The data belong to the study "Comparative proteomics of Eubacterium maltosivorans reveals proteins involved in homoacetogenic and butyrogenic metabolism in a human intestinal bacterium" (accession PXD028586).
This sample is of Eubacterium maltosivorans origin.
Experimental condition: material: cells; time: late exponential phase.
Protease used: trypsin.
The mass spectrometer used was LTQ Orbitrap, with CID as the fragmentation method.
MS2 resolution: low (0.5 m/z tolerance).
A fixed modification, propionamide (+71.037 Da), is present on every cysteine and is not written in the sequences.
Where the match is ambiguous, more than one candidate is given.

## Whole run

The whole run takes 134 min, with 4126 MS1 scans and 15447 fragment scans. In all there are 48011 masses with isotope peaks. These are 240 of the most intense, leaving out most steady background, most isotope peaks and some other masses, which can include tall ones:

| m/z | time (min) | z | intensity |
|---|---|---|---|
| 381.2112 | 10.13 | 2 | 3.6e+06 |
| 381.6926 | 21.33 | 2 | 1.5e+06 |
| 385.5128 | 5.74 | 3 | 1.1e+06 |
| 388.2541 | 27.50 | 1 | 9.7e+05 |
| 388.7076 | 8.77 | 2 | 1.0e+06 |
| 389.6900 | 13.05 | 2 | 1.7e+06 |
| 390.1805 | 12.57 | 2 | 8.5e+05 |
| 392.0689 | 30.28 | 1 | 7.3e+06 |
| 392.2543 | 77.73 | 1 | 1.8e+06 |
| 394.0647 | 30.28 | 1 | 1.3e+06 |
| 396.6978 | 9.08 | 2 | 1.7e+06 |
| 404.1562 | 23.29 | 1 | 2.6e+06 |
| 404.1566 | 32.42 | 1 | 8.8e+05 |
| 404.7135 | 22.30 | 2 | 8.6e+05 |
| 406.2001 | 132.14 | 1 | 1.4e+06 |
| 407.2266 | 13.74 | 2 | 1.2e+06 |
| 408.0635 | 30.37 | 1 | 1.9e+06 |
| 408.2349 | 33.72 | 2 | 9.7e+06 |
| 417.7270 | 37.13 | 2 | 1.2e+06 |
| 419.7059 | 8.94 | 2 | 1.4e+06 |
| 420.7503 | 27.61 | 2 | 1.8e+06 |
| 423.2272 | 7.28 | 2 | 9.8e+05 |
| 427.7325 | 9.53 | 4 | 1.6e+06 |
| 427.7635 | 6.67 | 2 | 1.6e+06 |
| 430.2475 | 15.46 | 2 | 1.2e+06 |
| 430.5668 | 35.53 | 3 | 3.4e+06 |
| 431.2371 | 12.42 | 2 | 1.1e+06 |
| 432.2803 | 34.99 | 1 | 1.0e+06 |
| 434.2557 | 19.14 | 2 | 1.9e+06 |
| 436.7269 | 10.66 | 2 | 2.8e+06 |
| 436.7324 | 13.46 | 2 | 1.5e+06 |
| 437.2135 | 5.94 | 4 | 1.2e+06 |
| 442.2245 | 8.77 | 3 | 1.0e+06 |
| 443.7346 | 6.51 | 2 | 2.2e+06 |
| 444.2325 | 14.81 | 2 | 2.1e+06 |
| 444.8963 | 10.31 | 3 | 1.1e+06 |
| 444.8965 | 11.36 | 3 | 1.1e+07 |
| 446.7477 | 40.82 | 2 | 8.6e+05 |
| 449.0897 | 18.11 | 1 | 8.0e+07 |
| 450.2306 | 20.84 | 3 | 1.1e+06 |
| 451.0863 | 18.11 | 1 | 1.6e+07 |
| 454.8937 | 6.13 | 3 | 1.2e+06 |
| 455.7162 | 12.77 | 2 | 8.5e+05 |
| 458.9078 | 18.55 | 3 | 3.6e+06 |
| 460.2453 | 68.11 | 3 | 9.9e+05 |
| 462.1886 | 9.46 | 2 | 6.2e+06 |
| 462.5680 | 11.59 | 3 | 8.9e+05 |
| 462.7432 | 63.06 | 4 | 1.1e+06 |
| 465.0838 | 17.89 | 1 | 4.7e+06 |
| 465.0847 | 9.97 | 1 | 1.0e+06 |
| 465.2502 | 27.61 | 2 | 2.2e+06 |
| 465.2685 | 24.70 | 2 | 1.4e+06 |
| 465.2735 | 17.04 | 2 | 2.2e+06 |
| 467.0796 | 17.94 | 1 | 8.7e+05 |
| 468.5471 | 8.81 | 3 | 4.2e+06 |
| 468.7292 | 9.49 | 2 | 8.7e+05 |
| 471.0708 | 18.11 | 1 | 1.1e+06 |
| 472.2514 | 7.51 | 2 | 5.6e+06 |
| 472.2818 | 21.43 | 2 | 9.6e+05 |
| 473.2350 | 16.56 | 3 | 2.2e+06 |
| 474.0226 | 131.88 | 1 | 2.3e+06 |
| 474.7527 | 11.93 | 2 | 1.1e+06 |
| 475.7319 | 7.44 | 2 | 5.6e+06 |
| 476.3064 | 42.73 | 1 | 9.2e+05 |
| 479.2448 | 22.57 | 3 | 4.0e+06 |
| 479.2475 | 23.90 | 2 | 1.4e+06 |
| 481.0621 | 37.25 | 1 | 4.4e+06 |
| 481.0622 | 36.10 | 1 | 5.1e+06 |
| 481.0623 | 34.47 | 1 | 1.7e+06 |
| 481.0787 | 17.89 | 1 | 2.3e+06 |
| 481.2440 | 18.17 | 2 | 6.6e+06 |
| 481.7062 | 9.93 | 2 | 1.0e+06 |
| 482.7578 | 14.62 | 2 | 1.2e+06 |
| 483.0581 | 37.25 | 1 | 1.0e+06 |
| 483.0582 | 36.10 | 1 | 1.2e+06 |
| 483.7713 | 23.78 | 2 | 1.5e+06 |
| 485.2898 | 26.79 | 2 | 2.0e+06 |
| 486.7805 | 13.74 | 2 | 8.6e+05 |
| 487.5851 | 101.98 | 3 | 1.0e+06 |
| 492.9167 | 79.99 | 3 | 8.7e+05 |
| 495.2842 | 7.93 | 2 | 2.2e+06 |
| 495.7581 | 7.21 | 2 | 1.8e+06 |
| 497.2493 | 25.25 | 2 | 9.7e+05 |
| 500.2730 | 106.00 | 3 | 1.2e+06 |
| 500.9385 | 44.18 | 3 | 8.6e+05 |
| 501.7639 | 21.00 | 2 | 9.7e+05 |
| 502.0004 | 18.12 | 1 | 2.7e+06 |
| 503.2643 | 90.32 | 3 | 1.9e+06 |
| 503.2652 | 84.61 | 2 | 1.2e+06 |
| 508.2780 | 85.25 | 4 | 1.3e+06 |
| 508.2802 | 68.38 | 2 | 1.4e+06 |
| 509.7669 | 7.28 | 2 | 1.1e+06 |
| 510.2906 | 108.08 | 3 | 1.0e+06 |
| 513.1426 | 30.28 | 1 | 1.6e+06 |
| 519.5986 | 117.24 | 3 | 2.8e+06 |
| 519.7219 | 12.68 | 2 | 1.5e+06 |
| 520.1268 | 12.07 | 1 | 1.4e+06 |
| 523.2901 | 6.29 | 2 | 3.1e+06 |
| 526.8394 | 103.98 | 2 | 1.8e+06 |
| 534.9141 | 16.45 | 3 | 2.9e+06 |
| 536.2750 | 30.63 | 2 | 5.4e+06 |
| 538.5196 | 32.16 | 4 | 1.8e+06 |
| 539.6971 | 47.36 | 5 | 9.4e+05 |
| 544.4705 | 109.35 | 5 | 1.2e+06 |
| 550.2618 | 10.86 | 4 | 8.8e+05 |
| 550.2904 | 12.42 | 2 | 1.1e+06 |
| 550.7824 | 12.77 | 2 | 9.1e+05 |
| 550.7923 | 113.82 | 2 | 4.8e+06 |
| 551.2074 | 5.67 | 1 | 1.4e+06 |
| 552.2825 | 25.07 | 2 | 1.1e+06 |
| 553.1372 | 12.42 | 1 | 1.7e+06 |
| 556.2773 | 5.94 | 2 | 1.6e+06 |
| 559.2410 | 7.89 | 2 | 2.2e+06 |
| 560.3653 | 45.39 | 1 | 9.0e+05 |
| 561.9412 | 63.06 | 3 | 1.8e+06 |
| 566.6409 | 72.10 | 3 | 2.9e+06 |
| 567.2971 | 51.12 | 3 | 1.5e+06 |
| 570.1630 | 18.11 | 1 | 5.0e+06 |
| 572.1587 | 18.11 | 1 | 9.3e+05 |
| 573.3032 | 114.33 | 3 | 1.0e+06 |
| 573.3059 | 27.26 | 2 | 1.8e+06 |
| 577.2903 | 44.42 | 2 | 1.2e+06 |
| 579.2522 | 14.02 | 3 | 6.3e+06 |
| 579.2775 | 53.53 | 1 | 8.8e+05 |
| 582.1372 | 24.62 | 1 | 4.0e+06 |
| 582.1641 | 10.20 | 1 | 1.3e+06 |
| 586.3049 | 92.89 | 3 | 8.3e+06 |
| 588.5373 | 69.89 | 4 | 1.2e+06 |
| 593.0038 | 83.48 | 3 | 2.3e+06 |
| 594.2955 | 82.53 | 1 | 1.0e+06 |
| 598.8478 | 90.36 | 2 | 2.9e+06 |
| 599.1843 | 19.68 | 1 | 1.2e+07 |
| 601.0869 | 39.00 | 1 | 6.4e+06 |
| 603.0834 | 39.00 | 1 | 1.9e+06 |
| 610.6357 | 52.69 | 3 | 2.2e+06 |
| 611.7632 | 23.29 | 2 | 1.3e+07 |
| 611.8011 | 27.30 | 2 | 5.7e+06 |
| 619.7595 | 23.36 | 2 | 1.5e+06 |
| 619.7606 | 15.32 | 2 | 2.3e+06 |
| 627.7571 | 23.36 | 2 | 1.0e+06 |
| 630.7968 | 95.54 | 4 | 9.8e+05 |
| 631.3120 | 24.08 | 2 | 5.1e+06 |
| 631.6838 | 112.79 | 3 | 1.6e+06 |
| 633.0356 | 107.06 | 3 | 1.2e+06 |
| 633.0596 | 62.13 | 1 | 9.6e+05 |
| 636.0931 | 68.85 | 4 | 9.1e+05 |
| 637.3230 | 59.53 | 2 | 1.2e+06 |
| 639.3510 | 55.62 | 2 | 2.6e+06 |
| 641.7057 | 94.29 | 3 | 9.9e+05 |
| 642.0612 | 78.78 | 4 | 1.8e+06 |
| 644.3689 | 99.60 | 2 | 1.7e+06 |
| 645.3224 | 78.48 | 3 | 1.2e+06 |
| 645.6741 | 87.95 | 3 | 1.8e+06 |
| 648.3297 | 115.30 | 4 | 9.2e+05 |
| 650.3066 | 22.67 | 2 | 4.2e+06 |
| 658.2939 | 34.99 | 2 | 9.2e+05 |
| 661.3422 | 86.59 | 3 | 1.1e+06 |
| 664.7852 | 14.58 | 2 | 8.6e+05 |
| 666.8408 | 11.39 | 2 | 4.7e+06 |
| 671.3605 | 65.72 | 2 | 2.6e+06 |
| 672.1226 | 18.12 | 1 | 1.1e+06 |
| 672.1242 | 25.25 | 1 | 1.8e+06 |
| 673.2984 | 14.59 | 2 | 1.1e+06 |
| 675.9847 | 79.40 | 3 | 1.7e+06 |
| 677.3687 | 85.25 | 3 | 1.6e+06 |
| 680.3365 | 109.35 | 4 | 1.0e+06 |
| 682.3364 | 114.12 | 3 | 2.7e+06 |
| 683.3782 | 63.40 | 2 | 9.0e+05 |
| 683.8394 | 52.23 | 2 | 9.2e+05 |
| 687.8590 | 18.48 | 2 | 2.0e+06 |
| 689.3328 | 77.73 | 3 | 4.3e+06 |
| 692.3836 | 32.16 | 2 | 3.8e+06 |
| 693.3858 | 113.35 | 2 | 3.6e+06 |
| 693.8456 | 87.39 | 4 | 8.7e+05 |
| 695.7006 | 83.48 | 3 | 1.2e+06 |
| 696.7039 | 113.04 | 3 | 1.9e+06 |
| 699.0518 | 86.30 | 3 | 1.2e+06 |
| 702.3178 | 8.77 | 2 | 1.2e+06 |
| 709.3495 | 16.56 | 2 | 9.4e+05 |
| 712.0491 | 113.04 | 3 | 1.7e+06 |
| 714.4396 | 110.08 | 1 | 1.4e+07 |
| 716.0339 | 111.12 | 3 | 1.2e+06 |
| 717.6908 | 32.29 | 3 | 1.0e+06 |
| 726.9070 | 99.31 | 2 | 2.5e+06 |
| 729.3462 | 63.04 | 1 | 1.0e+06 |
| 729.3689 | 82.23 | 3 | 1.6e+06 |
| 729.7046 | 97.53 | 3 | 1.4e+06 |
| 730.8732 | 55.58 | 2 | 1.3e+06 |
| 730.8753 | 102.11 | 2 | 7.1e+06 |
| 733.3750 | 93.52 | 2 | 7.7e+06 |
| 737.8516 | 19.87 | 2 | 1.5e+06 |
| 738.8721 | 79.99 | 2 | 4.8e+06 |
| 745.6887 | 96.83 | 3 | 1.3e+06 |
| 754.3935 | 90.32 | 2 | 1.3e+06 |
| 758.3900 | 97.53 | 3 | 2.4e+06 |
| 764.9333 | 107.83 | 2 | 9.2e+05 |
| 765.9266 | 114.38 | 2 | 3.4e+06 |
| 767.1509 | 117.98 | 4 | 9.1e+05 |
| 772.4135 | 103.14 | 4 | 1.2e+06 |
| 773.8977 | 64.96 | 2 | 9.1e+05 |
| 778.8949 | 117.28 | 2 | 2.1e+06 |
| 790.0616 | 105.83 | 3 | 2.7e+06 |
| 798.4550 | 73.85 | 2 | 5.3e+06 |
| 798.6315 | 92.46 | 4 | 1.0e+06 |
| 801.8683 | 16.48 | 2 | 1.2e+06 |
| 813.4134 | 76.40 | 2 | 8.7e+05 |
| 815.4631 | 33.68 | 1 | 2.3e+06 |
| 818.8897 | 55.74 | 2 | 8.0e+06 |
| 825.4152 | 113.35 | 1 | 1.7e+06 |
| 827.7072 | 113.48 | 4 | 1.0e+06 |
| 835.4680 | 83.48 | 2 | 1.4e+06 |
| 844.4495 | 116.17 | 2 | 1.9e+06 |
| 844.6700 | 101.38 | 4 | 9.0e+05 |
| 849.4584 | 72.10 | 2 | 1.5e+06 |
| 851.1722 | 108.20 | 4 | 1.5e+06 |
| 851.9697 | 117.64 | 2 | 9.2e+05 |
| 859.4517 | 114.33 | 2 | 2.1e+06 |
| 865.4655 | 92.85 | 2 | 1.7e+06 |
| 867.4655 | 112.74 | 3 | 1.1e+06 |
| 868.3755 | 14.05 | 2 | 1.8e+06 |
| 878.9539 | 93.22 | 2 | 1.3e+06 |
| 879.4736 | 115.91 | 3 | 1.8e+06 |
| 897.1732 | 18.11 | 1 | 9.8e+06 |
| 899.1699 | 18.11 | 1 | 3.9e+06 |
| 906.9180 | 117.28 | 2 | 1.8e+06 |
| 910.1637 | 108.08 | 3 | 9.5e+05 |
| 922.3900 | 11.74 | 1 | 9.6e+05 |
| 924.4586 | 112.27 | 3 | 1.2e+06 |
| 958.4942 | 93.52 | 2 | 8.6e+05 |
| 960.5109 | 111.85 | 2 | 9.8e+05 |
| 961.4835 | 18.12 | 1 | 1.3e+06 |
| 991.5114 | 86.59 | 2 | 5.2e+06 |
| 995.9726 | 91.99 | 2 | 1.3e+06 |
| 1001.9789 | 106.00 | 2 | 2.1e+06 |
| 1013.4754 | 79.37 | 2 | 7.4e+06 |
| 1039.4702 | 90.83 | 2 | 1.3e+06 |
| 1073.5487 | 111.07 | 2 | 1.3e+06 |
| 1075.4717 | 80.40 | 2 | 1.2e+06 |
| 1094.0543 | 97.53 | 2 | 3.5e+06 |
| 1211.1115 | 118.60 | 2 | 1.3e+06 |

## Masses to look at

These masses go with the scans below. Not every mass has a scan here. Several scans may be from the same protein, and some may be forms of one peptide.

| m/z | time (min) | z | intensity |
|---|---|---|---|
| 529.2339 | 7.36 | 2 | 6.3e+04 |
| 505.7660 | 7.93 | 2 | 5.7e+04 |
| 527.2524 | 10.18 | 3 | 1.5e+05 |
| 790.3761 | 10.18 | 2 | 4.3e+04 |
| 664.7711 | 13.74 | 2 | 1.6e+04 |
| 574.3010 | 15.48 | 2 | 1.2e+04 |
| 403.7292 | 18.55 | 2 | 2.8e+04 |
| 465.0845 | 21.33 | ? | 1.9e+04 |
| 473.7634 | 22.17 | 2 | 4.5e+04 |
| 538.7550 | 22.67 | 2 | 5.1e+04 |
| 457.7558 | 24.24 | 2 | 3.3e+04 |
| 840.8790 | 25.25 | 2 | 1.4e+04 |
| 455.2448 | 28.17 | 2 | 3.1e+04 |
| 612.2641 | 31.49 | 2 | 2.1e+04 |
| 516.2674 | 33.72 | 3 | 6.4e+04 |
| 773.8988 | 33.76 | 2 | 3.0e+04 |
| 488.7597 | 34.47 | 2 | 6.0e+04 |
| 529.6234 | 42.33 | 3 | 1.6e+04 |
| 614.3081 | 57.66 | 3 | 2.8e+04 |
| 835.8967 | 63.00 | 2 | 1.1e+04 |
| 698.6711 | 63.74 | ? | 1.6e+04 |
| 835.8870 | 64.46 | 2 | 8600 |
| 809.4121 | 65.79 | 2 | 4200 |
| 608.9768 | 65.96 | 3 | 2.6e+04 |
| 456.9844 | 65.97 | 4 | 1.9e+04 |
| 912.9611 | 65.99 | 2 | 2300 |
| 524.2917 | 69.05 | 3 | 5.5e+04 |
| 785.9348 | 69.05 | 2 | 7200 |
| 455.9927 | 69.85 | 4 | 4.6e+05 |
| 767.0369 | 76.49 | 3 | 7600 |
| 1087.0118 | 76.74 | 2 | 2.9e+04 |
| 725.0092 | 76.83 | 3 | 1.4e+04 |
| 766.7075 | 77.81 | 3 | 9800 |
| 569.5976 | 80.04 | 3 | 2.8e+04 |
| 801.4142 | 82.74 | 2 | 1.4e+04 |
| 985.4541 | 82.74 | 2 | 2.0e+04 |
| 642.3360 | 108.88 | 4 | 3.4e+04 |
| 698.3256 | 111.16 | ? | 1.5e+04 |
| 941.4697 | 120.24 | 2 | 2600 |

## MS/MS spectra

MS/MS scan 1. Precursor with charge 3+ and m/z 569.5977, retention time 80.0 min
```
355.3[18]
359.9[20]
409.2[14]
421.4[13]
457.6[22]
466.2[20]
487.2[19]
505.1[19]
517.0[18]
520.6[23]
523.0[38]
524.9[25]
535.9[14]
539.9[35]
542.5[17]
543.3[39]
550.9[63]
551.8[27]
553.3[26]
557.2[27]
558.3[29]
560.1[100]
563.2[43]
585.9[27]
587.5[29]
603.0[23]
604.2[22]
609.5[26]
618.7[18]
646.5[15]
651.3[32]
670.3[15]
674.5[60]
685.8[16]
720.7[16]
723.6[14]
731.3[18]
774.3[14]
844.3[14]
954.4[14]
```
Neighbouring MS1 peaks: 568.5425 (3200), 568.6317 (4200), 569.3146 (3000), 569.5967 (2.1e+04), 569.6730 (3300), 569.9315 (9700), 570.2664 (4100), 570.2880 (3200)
Call: GCKENTREEEGDIR (prob. 0.90)
Fragment assignments: b9 2+ (560.1), y13 3+ or b9-H2O 2+ (550.9), y11 2+ (674.5)

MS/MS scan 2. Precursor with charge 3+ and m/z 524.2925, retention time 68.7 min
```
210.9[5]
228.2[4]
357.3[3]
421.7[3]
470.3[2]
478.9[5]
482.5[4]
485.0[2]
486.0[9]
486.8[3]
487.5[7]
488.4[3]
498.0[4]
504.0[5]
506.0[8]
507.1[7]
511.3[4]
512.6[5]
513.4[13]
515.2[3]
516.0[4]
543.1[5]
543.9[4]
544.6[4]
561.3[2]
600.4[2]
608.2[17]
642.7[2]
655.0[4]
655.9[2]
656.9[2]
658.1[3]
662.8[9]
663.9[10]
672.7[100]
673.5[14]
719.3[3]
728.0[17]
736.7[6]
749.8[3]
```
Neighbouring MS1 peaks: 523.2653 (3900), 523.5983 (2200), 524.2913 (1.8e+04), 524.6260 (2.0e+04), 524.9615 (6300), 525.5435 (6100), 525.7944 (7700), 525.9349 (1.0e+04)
Call: VQEEIMSQIPLKR (prob. 0.99)
Fragment assignments: y11 2+ (672.7), y10 2+ (608.2), y4 (513.4), b2 (228.2), b3 (357.3)

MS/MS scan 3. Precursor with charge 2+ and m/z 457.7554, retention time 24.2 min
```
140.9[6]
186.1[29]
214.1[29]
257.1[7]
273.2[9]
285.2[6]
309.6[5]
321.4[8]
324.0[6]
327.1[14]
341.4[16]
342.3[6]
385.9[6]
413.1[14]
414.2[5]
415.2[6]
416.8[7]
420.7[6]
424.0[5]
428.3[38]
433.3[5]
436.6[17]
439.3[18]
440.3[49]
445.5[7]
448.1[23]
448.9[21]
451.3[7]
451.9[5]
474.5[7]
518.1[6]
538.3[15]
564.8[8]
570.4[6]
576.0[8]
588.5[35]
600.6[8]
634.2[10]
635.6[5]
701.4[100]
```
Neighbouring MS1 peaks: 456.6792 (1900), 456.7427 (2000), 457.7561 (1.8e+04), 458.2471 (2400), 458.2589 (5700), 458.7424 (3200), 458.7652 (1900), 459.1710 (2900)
Call: NVINEAVR (prob. 0.98)
Fragment assignments: y6 (701.4), y5 (588.5), a2 (186.1), b2 (214.1), b3 (327.1), y2-NH3 (257.1), y4 (474.5)

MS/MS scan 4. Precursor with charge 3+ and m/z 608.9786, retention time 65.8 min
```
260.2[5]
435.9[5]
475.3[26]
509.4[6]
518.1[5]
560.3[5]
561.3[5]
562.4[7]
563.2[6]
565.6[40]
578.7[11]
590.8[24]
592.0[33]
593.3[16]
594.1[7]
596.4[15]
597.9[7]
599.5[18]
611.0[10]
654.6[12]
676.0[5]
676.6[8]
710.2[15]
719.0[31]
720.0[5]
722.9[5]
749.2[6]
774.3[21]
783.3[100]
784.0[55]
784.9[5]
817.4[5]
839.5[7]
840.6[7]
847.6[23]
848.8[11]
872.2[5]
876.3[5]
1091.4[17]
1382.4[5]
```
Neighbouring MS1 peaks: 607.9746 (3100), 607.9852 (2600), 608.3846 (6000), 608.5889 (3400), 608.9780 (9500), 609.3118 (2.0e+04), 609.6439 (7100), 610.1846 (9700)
Call: MKEESFDRVIDTNLK (prob. 0.99)
Fragment assignments: b13 2+ or y13 2+ (783.3), y14 3+ (565.6), y12 2+ (719.0), y4 (475.3), y14 2+ (847.6), b13-H2O 2+ or y13-H2O 2+ (774.3), y12-H2O 2+ or y12-NH3 2+ (710.2), y11 2+ (654.6), y10 2+ (611.0), b11 2+ (676.0), b4 (518.1)

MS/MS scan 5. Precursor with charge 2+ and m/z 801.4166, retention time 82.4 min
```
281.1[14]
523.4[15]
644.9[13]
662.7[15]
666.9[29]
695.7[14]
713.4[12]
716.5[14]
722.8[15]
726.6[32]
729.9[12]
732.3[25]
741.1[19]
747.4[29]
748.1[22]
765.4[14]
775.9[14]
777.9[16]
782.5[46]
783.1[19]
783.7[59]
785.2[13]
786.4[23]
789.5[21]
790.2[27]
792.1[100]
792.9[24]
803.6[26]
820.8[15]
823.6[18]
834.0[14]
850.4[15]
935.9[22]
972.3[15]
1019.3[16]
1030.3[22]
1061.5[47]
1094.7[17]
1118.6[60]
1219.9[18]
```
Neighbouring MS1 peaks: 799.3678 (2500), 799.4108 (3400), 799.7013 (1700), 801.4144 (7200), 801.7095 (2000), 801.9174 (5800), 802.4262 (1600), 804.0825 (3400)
Call: AVVLTGPGELEMTER (prob. 0.99)
Fragment assignments: prec-H2O 2+ (792.1), y10 (1118.6), y9 (1061.5), y12 2+ (666.9), b6-H2O (523.4), y13 2+ (716.5)

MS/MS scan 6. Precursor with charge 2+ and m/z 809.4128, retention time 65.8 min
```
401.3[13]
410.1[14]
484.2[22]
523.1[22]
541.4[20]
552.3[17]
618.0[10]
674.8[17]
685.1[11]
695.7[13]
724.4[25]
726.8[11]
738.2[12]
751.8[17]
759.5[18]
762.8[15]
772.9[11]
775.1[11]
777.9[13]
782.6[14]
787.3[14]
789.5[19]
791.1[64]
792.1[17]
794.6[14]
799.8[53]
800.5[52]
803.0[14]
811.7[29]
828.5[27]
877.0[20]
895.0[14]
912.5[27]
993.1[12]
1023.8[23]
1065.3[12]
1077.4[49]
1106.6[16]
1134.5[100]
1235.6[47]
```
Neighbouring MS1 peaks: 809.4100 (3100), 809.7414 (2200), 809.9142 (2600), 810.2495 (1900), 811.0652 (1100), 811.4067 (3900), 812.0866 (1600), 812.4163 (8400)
Against scan 5, the neutral mass is about 15.99 Da heavier. Moved by the same mass, divided by the ion's charge: that scan's y9 to 1077.4, y10 to 1134.5, y12 2+ to 674.8, y13 2+ to 724.4.
Call: AVVLTGPGELEM(ox)TER (prob. 0.99)
Fragment assignments: y10 (1134.5), prec-H2O 2+ (800.5), y9 (1077.4), y11 (1235.6), y13 2+ (724.4), b5 (484.2), b6 (541.4), y12 2+ (674.8), y4 (552.3), y6 (794.6)

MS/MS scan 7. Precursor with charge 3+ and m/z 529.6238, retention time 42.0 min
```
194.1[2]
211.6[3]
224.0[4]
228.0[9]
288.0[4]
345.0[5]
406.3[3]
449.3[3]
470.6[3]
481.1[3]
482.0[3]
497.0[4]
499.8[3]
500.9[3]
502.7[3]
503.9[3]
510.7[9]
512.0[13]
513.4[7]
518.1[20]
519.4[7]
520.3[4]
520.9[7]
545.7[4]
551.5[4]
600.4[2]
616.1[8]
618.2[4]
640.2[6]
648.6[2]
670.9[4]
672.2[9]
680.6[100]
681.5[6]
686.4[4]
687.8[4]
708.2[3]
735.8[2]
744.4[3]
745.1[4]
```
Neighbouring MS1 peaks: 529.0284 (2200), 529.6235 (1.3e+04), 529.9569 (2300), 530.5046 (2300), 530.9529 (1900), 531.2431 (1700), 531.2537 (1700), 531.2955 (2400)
Compared with scan 2, the neutral mass is about 15.99 Da heavier. The peaks in common include that scan's b2 and y4. Moved by the same mass, divided by the ion's charge: that scan's y10 2+ to 616.1, y11 2+ to 680.6.
Call: VQEEIM(ox)SQIPLKR (prob. 0.90)
Fragment assignments: y11 2+ (680.6), b2 (228.0), y11-NH3 2+ (672.2), y10 2+ (616.1), y4 (513.4), y9 2+ (551.5), y12 2+ (744.4)

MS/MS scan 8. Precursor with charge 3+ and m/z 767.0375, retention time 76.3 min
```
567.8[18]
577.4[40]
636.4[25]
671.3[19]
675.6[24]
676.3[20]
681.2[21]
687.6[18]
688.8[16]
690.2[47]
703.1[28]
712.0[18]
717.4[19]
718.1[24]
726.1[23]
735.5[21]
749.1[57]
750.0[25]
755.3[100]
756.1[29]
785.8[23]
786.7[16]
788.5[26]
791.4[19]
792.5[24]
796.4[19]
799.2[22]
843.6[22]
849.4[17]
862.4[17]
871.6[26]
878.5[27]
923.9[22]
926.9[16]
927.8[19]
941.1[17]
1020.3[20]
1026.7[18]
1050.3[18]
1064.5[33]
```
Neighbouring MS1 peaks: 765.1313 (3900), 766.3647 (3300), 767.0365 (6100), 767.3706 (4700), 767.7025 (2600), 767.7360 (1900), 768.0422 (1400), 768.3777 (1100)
Call: LSKNQYN(deam)GIDTDASTISDDLK (prob. 0.65); else LSKN(deam)QYNGIDTDASTISDDLK (prob. 0.15); else LSKNQ(deam)YNGIDTDASTISDDLK (prob. 0.10)
Too few site-determining ions to place the modification firmly.
Fragment assignments under the best match: b14 2+ (755.3), y6 (690.2), y5 (577.4), y10 (1064.5), y8 (878.5), y14 2+ (726.1), y7 (791.4), y19 2+ (1050.3), b10 2+ (567.8), b7 (849.4)

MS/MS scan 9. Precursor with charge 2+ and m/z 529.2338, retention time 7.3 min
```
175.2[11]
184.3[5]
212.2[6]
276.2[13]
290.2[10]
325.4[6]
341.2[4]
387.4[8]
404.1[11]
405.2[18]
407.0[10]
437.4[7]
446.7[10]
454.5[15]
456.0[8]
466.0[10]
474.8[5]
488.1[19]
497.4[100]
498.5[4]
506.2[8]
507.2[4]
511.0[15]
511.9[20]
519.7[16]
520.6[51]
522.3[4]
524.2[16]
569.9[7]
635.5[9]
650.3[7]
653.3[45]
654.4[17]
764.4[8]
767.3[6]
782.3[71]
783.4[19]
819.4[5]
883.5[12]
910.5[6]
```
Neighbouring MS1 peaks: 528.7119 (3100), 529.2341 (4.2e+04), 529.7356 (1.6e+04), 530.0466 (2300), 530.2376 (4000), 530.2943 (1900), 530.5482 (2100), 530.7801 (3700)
Call: M(ox)KEESFDR (prob. 0.99)
Fragment assignments: y6 (782.3), prec-H2O 2+ (520.6), y5 (653.3), y6 iso1 (783.4), b3 (405.2), y5 iso1 (654.4), y4 (524.2), b2 (276.2), b7 (883.5), y1 (175.2), y2 (290.2), y7-H2O 2+ (446.7), a4 or y4-H2O (506.2), y7 2+ (456.0), y6-H2O (764.4), y3 (437.4), y7 (910.5)

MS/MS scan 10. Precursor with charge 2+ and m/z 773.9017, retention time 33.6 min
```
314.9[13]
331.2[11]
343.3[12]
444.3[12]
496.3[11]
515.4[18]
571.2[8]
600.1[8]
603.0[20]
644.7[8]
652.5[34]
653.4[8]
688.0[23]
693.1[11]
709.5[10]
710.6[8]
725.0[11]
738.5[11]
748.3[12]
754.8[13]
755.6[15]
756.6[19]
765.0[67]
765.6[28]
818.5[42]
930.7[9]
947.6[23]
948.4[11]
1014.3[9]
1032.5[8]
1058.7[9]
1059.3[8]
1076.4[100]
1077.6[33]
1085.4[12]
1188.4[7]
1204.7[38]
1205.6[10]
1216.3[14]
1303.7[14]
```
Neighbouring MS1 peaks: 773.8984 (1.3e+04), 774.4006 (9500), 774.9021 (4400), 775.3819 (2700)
Call: ATAVKEECEALGVR (prob. 0.99)
Fragment assignments: y9 (1076.4), prec-H2O 2+ (765.0), y7 (818.5), y10 (1204.7), y11 2+ (652.5), y9 iso1 (1077.6), y12 2+ (688.0), y8 (947.6), y10 2+ (603.0), y5 (515.4), y11 (1303.7), y4 (444.3), b10-H2O (1085.4), b4 (343.3), y13 2+ (738.5), y8 iso1 (948.4), y3 (331.2), y10 iso1 (1205.6), b9 (1032.5), y9-NH3 (1059.3), a11 (1188.4)

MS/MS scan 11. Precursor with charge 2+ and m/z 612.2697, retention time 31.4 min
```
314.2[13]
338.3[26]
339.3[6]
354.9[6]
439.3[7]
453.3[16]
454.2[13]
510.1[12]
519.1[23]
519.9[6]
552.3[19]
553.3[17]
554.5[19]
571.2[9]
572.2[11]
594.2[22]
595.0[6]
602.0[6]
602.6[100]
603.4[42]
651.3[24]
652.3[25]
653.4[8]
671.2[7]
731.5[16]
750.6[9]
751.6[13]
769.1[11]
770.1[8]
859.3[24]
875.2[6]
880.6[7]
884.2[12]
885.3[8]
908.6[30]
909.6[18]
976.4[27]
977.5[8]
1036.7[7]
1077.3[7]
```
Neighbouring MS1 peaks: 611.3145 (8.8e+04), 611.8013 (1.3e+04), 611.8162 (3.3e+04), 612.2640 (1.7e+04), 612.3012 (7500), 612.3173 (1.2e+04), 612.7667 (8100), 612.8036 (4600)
Call: SGGYQEYYEK (prob. 0.90)
Fragment assignments: prec-H2O 2+ (603.4), y6 (859.3), y5 (731.5), y3 (439.3)

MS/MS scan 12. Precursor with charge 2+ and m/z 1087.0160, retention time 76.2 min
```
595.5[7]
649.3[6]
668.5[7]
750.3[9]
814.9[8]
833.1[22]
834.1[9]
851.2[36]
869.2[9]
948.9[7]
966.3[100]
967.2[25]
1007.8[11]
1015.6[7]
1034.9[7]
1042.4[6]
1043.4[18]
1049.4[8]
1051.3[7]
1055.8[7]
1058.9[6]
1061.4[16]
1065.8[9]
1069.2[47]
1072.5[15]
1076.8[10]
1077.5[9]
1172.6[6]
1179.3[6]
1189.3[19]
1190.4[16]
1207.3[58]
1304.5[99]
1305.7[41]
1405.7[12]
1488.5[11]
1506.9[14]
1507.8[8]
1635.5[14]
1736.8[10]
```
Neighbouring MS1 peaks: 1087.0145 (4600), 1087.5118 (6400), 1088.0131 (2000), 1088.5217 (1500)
Call: TGMFTETTPIQPNSPYSSSK (prob. 0.99)
Fragment assignments: y9 or b9 (966.3), y12 (1304.5), y11 or b11 (1207.3), b8-H2O (851.2), b11-H2O or y11-H2O (1189.3), b10-H2O (1061.4), y15 (1635.5), y13 (1405.7), b14-NH3 or y14-H2O (1488.5), y18 2+ (1007.8), y16 (1736.8), y8 or b8 (869.2), b7-H2O (750.3), a10 (1051.3), a11 (1179.3), b6-H2O (649.3)

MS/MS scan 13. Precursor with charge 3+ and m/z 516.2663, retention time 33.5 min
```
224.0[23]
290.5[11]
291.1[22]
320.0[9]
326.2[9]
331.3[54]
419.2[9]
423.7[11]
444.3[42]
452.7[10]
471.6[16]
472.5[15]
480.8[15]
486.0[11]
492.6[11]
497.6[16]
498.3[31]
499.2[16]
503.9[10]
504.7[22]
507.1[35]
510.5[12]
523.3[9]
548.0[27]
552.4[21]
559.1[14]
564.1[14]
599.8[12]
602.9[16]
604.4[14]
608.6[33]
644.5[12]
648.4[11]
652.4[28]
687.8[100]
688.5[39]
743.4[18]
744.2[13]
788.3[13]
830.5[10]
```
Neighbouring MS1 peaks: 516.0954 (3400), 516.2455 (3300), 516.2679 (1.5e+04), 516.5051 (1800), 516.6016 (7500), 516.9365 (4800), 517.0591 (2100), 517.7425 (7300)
The same neutral mass as scan 10, at another charge and at about the same time. Recurring here: that scan's y3, y4, y10 2+, y11 2+ and y12 2+.
Call: ATAVKEECEALGVR (prob. 0.99)
Fragment assignments: y12 2+ (687.8), y3 (331.3), y4 (444.3), b11 2+ (608.6), y11 2+ (652.4), b10 2+ (552.4), y10 2+ (602.9), y6 (644.5), prec-H2O 3+ (510.5)

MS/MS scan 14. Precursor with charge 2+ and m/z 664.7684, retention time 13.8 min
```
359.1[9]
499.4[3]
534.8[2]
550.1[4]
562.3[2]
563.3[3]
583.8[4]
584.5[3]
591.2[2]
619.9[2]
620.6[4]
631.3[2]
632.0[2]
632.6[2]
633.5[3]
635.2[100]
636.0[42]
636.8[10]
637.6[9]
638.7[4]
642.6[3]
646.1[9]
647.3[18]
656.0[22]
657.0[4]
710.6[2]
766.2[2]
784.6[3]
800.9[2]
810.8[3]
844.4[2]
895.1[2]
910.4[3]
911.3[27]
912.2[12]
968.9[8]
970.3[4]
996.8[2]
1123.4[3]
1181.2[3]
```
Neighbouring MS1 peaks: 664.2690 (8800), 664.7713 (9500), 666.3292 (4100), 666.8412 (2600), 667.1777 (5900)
Call: none found

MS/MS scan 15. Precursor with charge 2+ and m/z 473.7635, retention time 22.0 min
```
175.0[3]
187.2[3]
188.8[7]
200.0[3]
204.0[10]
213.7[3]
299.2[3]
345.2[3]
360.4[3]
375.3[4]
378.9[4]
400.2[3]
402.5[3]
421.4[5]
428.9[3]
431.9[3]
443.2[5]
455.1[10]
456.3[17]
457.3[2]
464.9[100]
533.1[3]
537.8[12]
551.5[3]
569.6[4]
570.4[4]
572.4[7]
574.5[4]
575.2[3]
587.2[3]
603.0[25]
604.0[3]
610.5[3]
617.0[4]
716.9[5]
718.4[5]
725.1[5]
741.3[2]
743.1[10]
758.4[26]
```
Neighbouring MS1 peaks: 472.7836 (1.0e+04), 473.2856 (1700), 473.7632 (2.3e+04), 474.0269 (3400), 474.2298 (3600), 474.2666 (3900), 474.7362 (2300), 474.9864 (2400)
Call: STGEVLGVGK (prob. 0.90)
Fragment assignments: prec-H2O 2+ (464.9), y8 (758.4), b5-H2O or y5-NH3 (456.3), y2 (204.0), b8 (743.1), y6 (572.4), b6 (587.2), y8-NH3 (741.3)

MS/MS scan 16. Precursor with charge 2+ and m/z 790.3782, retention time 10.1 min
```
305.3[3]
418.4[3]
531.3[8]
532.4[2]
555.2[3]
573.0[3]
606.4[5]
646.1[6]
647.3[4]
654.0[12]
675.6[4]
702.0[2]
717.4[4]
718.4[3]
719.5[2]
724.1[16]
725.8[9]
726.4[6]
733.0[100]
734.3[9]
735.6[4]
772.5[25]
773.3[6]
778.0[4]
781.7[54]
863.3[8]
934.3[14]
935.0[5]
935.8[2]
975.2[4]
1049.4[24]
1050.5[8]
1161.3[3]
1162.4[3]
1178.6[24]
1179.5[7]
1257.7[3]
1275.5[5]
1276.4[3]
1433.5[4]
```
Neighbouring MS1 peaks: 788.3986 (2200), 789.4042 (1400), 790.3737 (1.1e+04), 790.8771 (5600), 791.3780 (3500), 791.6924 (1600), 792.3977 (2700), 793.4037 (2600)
Call: DGTKEDAEQSTLGTK (prob. 0.99)
Fragment assignments: y14 2+ (733.0), prec-H2O 2+ (781.7), y11 (1178.6), y10 (1049.4), y14-H2O 2+ (724.1), y9 (934.3), y12 2+ (654.0), y7 (734.3), b5 (531.3), y10 iso1 (1050.5), y8 (863.3), y11 iso1 (1179.5), b6 (646.1), y6 (606.4), b12 (1275.5), b14 (1433.5), y4 (418.4), y3 (305.3), b11 (1162.4), b12 iso1 (1276.4), b12-H2O (1257.7), b5 iso1 (532.4)

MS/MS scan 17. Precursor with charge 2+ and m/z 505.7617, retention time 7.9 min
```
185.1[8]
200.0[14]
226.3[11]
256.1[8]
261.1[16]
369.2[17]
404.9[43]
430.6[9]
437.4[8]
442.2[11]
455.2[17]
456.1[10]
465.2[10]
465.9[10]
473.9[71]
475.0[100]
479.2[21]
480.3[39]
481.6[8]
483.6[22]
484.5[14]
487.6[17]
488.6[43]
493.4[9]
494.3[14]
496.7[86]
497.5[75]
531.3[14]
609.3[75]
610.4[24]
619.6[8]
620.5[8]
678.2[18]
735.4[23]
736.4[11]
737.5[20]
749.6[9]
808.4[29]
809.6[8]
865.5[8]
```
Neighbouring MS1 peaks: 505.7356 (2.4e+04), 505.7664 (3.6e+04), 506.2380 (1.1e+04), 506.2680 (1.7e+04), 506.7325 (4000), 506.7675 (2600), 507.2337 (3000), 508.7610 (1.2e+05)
Call: TTAKEFASR (prob. 0.90)
Fragment assignments: prec-H2O 2+ (496.7), y5 (609.3), y7 2+ (404.9), y4 (480.3), y7 (808.4), y5 iso1 (610.4), y6 (737.5), y8 2+ (455.2), y6 2+ (369.2), b5 (531.3), y7 iso1 (809.6), b2-H2O (185.1), b3-H2O (256.1)

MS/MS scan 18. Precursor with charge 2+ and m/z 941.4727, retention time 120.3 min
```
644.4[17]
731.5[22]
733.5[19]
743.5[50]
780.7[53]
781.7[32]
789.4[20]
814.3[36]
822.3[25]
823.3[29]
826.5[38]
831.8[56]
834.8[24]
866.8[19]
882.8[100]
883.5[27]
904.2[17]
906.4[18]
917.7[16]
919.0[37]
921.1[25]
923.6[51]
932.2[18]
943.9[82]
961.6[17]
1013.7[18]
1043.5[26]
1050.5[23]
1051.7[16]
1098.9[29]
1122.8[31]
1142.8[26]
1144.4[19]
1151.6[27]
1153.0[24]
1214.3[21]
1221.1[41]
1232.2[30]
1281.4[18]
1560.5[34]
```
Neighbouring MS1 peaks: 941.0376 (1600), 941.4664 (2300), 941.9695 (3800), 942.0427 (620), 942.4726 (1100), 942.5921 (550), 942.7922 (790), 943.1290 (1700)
Call: YGTPQDVADLTAFLAGDK (prob. 0.90)
Fragment assignments: y16 2+ (831.8), y15 2+ (780.7), b8-H2O (814.3), y15 (1560.5), b12 (1232.2), b10-NH3 (1043.5), y8 (822.3), y10 (1050.5), b12-H2O (1214.3), b11-NH3 (1144.4), prec-H2O 2+ (932.2), y10 iso1 (1051.7)

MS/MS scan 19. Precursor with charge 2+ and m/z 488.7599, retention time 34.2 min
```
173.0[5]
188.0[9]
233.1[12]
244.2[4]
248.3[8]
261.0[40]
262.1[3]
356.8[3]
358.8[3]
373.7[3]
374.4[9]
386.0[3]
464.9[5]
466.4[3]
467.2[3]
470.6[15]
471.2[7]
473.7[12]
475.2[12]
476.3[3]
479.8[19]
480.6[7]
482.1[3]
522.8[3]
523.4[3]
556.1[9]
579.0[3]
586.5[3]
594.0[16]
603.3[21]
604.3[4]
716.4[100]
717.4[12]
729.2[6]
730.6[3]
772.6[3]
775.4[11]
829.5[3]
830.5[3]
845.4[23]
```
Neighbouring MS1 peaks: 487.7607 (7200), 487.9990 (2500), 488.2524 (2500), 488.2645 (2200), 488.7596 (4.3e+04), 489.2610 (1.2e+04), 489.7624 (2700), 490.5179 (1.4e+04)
Call: MEIQNITK (prob. 0.99)
Fragment assignments: y6 (716.4), b2 (261.0), y7 (845.4), y5 (603.3), prec-H2O 2+ (479.8), y6 iso1 (717.4), y4 (475.2), a2 (233.1), b3 (374.4), y2 (248.3), b6 (729.2), y5 iso1 (604.3), y4 iso1 (476.3), y6 2+ (358.8), b7 (830.5)

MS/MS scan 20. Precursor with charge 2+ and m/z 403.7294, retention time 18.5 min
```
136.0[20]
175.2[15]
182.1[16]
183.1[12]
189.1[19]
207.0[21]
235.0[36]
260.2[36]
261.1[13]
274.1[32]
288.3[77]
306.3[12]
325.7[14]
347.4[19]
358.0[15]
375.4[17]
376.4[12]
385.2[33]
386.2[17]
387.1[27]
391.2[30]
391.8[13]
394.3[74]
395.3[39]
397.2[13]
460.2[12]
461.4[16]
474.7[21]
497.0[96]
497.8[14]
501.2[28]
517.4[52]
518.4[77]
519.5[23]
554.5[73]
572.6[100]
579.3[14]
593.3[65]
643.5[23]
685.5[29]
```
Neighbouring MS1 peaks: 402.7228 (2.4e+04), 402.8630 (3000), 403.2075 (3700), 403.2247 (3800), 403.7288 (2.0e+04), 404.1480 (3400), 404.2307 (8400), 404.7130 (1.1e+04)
Call: YAANIVR (prob. 0.95)
Fragment assignments: prec-H2O 2+ (394.3), b2 (235.0), y2 (274.1), y4 (501.2), y3 (387.1), y6 (643.5), a2 (207.0), y1 (175.2)

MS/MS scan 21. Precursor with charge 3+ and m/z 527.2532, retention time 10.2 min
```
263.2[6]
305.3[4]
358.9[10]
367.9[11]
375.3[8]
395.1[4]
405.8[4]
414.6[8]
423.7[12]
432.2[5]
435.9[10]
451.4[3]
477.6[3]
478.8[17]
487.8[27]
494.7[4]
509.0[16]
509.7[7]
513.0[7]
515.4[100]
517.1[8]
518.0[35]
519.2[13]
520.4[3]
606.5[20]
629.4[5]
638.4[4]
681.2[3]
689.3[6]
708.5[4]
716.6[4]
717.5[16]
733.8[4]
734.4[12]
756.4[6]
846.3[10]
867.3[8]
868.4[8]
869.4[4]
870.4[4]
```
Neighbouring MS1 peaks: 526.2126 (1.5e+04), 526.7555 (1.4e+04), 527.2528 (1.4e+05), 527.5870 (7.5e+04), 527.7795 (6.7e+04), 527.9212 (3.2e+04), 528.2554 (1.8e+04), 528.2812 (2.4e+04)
The same neutral mass as scan 16, at another charge and at about the same time. Recurring here: scan 16's y3, y6 and y7.
Call: DGTKEDAEQSTLGTK (prob. 0.90)
Fragment assignments: b9 2+ (487.8), y6 (606.5), b9-H2O 2+ (478.8), b14 2+ or b7 (717.5), y7 (734.4), y7 2+ (367.9), y7-H2O 2+ or b7 2+ (358.9), b8 (846.3), y8 2+ (432.2), y3 (305.3), b12 2+ (638.4)

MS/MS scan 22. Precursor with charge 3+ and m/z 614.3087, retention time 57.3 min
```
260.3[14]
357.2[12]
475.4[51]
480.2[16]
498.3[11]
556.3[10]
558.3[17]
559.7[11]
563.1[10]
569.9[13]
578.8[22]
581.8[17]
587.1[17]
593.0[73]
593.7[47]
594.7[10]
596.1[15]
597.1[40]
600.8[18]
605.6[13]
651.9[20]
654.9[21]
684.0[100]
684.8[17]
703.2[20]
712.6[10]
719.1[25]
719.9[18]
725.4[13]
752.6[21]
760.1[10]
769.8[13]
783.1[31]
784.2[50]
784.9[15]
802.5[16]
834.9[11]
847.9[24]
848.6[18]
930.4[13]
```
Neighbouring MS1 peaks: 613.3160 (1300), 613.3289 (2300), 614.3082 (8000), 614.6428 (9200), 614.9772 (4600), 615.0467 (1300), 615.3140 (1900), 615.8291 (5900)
Compared with scan 4, the neutral mass is about 15.99 Da heavier. Recurring here: that scan's y4 and y12 2+. Moved by the same mass, divided by the ion's charge: scan 4's b11 2+ to 684.0.
Call: M(ox)KEESFDRVIDTNLK (prob. 0.99)
Fragment assignments: b11 2+ (684.0), y4 (475.4), y13 2+ or b13-NH3 2+ (783.1), y12 2+ (719.1), b14 2+ or y14 2+ (847.9), y7 (802.5), y2 (260.3), b9 2+ (569.9), b12-H2O 2+ (725.4), y3-NH3 (357.2)

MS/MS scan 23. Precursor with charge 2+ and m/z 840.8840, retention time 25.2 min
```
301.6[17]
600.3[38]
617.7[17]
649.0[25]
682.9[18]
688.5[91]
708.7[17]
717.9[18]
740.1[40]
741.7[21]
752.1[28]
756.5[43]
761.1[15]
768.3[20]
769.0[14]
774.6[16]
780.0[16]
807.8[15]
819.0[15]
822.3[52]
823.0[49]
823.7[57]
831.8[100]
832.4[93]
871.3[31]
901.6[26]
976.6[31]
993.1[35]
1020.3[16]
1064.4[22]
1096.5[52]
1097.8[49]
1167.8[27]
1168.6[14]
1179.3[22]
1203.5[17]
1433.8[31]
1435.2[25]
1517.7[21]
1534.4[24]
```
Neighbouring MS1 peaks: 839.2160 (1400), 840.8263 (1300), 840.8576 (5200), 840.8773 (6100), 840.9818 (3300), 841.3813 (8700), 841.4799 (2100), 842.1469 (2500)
Call: AMTCQCNVADNAAVK (prob. 0.99)
Fragment assignments: prec-H2O 2+ (831.8), y7 (688.5), y13 2+ (740.1), b8 (993.1), a6 (752.1), y9 (901.6), b13 (1435.2), b14 (1534.4), b9 (1064.4), b10 (1179.3), y11 (1203.5), b6 (780.0)

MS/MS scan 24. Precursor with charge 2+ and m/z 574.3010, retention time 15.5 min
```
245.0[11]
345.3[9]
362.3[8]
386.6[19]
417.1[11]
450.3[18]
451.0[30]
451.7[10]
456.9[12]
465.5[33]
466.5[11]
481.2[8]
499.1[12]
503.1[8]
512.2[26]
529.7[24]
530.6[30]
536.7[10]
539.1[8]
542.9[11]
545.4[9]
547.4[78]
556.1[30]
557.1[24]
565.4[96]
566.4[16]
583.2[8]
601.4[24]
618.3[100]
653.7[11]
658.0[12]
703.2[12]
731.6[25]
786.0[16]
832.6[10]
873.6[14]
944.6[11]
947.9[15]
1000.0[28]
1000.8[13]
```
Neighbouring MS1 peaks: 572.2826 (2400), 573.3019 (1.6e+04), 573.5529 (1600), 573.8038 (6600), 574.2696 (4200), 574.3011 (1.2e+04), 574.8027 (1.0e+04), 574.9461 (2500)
Call: ISDTIAGQTGGK (prob. 0.99)
Fragment assignments: y7 (618.3), prec-H2O 2+ (565.4), y6 (547.4), y10-H2O 2+ (465.5), b5 (530.6), y8 (731.6), b6 (601.4), y9 2+ or b4 (417.1), b10 (944.6), y9 (832.6), y4-NH3 (345.3), y4 (362.3)

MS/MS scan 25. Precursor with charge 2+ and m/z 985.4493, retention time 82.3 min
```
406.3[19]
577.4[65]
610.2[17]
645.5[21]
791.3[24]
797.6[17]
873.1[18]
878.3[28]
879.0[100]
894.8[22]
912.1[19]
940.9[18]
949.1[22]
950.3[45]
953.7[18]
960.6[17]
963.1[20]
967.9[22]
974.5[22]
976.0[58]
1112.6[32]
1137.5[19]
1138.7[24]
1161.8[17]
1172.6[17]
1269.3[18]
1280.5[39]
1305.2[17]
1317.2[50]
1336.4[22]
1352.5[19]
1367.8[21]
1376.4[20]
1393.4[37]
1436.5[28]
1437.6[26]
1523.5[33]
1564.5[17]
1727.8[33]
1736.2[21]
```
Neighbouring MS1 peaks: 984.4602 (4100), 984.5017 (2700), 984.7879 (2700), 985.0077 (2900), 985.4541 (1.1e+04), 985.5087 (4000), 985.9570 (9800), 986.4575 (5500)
Call: NQYNGIDTDASTISDDLK (prob. 0.90)
Fragment assignments: y5 or b5 (577.4), prec-H2O 2+ (976.0), y12 (1280.5), y13 (1393.4), y16 (1727.8), y8 (878.3), y7 (791.3), b3 (406.3), y15 (1564.5)

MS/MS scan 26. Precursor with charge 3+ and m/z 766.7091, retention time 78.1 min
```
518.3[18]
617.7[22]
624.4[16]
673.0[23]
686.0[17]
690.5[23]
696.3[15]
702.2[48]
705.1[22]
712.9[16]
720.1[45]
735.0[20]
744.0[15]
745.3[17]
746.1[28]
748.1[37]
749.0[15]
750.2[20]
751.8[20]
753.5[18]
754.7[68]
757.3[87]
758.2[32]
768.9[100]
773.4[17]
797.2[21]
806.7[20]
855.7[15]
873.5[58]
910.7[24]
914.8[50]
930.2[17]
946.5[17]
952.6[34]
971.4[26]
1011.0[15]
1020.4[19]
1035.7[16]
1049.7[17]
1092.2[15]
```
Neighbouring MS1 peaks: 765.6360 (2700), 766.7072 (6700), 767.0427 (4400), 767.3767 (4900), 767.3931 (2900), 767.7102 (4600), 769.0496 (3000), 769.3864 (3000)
Call: LSKNQYNGIDTDASTISDDLK (prob. 0.90)
Fragment assignments: b14 2+ (754.7), y6 (690.5), b11 2+ (617.7), b19 2+ (1020.4), y19 2+ (1049.7), y7-H2O (773.4), b19-H2O 2+ (1011.0)

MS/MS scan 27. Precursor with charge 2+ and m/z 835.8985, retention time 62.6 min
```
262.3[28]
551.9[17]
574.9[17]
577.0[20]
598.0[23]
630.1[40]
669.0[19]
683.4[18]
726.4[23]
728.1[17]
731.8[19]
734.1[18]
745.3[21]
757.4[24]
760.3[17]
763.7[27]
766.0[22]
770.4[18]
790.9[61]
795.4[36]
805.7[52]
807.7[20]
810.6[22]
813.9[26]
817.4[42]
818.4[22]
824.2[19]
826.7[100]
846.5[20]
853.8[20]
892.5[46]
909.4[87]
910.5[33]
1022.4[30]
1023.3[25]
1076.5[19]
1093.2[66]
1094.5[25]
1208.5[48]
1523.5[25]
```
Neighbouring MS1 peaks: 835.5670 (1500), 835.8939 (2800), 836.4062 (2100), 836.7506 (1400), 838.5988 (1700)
Call: EGYNIAINYNGNAEK via the M+1 peak (prob. 0.90)
Fragment assignments: prec-H2O 2+ (826.7), y8 (909.4), y10 (1093.2), b6-H2O (630.1), y7 (795.4), y8 iso1 (910.5), y9 (1022.4), b14 (1523.5), b5 (577.0), y10-NH3 (1076.5)

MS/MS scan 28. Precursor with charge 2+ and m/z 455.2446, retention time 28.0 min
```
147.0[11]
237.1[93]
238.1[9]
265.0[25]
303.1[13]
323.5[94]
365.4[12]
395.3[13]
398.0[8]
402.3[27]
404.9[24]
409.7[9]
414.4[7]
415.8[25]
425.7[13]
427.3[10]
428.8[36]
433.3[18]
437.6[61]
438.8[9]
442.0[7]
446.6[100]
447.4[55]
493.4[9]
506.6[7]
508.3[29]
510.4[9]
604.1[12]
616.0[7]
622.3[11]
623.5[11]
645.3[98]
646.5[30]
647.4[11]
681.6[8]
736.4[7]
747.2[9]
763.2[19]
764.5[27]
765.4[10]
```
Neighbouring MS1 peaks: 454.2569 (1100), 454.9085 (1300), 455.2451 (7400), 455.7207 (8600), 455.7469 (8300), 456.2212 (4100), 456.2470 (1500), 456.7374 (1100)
Call: TYHIFTK (prob. 0.98)
Fragment assignments: prec-H2O 2+ (446.6), y5 (645.3), y5 2+ (323.5), a2 (237.1), y5 iso1 (646.5), y4 (508.3), b3 (402.3), b2 (265.0), y6 2+ (404.9), b6 (763.2), y3 (395.3), y1 (147.0)

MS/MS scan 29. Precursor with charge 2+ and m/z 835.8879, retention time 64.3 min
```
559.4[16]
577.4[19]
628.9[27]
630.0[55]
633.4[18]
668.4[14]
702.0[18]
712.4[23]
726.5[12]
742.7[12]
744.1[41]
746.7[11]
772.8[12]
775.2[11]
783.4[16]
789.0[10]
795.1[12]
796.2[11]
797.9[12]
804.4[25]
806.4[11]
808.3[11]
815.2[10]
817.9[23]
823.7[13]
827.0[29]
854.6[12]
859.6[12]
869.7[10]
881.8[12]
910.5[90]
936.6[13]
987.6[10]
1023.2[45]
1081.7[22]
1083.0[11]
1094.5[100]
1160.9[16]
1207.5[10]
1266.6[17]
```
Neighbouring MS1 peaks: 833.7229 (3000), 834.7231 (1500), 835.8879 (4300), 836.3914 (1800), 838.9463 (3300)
Call: EGYNIAINYN(deam)GNAEK (prob. 0.80); else EGYNIAINYNGN(deam)AEK (prob. 0.15)
Too few site-determining ions to place the modification firmly.
Fragment assignments under the best match: y10 (1094.5), y8 (910.5), prec-H2O 2+ (827.0), b5 (577.4), y6 (633.4), b5-H2O (559.4), y11 (1207.5)

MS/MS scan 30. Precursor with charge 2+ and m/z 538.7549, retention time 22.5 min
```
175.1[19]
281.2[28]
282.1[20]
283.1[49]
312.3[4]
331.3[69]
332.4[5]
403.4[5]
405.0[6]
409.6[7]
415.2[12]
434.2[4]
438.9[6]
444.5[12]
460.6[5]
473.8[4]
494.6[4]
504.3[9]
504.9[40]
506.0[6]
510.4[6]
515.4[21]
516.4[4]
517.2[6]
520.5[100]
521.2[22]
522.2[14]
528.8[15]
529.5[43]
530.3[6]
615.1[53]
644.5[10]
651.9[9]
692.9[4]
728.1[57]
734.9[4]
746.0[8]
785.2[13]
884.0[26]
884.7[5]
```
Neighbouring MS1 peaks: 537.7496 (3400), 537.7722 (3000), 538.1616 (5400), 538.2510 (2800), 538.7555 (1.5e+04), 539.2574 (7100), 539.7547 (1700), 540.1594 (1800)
Against scan 13, this peptide measures about 470.28 Da lighter. The peaks in common include scan 13's y3, y4 and y6.
Call: EECEALGVR (prob. 0.99)
Fragment assignments: y3 (331.3), prec-H2O 2+ (529.5), y5 (515.4), y1 (175.1), y4 (444.5), b3-H2O (415.2), y6 (644.5), y5 iso1 (516.4)

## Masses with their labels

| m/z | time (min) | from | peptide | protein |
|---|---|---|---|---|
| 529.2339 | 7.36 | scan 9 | M(ox)KEESFDR | fabG |
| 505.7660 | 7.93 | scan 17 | TTAKEFASR | fabG |
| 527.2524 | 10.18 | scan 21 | DGTKEDAEQSTLGTK | CRISPR-associated protein (A0A4P9CA33) |
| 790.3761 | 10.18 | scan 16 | DGTKEDAEQSTLGTK | CRISPR-associated protein (A0A4P9CA33) |
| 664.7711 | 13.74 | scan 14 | unknown | - |
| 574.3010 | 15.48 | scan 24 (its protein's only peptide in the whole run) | ISDTIAGQTGGK | LytR family transcriptional regulator (A0A4P9C681) (rests on one peptide) |
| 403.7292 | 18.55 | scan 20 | YAANIVR | Phosphomannomutase/phosphoglucomutase (A0A4P9CDA5) |
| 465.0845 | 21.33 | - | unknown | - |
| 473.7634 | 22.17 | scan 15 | STGEVLGVGK | carB |
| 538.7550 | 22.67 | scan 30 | EECEALGVR | fabG |
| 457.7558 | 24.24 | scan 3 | NVINEAVR | Phosphomannomutase/phosphoglucomutase (A0A4P9CDA5) |
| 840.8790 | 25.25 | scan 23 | AMTCQCNVADNAAVK | fabG |
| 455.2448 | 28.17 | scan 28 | TYHIFTK | CRISPR-associated protein (A0A4P9CA33) |
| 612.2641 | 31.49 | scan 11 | SGGYQEYYEK | rfbB |
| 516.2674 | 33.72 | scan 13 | ATAVKEECEALGVR | fabG |
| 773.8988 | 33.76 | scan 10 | ATAVKEECEALGVR | fabG |
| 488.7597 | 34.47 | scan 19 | MEIQNITK | Phosphomannomutase/phosphoglucomutase (A0A4P9CDA5) |
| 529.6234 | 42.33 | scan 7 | VQEEIM(ox)SQIPLKR | fabG |
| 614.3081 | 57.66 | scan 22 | M(ox)KEESFDRVIDTNLK | fabG |
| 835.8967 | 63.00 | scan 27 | EGYNIAINYNGNAEK via the M+1 peak | fabG |
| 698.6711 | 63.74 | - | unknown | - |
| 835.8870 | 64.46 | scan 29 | EGYNIAINYN(deam)GNAEK (site uncertain) | fabG |
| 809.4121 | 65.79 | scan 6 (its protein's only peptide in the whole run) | AVVLTGPGELEM(ox)TER | Alcohol dehydrogenase (A0A4P9C3S3) (rests on one peptide) |
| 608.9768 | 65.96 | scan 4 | MKEESFDRVIDTNLK | fabG |
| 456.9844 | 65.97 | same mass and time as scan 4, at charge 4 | MKEESFDRVIDTNLK | fabG |
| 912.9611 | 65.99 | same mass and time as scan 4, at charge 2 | MKEESFDRVIDTNLK | fabG |
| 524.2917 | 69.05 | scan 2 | VQEEIMSQIPLKR | fabG |
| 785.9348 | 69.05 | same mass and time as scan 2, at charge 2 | VQEEIMSQIPLKR | fabG |
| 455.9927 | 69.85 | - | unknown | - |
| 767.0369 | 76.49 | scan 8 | LSKNQYN(deam)GIDTDASTISDDLK (site uncertain) | rfbB |
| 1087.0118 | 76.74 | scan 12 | TGMFTETTPIQPNSPYSSSK | rfbB |
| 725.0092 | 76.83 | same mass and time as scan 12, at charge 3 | TGMFTETTPIQPNSPYSSSK | rfbB |
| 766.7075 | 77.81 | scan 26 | LSKNQYNGIDTDASTISDDLK | rfbB |
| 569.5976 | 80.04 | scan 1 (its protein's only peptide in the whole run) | GCKENTREEEGDIR | Trimethylamine methyltransferase (A0A4P9C9J9) (rests on one peptide) |
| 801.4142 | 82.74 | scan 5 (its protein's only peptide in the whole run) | AVVLTGPGELEMTER | Alcohol dehydrogenase (A0A4P9C3S3) (rests on one peptide) |
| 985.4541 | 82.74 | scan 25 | NQYNGIDTDASTISDDLK | rfbB |
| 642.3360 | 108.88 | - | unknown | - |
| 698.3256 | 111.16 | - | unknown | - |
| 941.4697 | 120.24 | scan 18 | YGTPQDVADLTAFLAGDK | fabG |

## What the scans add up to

- Scans 2, 4, 7, 9, 10, 13, 17, 18, 22, 23, 27, 29 and 30: 9 peptides of 3-oxoacyl-[acyl-carrier-protein] reductase (fabG, A0A4P9C3S2). These scans cover residues 28-71, 102-116, 168-176 and 200-230 of its 247 residues.
- Scans 3, 19 and 20: 3 peptides of Phosphomannomutase/phosphoglucomutase (CPZ25_015440, A0A4P9CDA5). These scans cover residues 1-8, 168-174 and 327-334 of its 495 residues.
- Scans 8, 11, 12, 25 and 26: 4 peptides of dTDP-glucose 4,6-dehydratase (rfbB, A0A4P9C7T4). These scans cover residues 150-169, 279-299 and 354-363 of its 368 residues.
- Scans 16, 21 and 28: 2 peptides of CRISPR-associated protein (CPZ25_013990, A0A4P9CA33). These scans cover residues 156-170 and 302-308 of its 311 residues.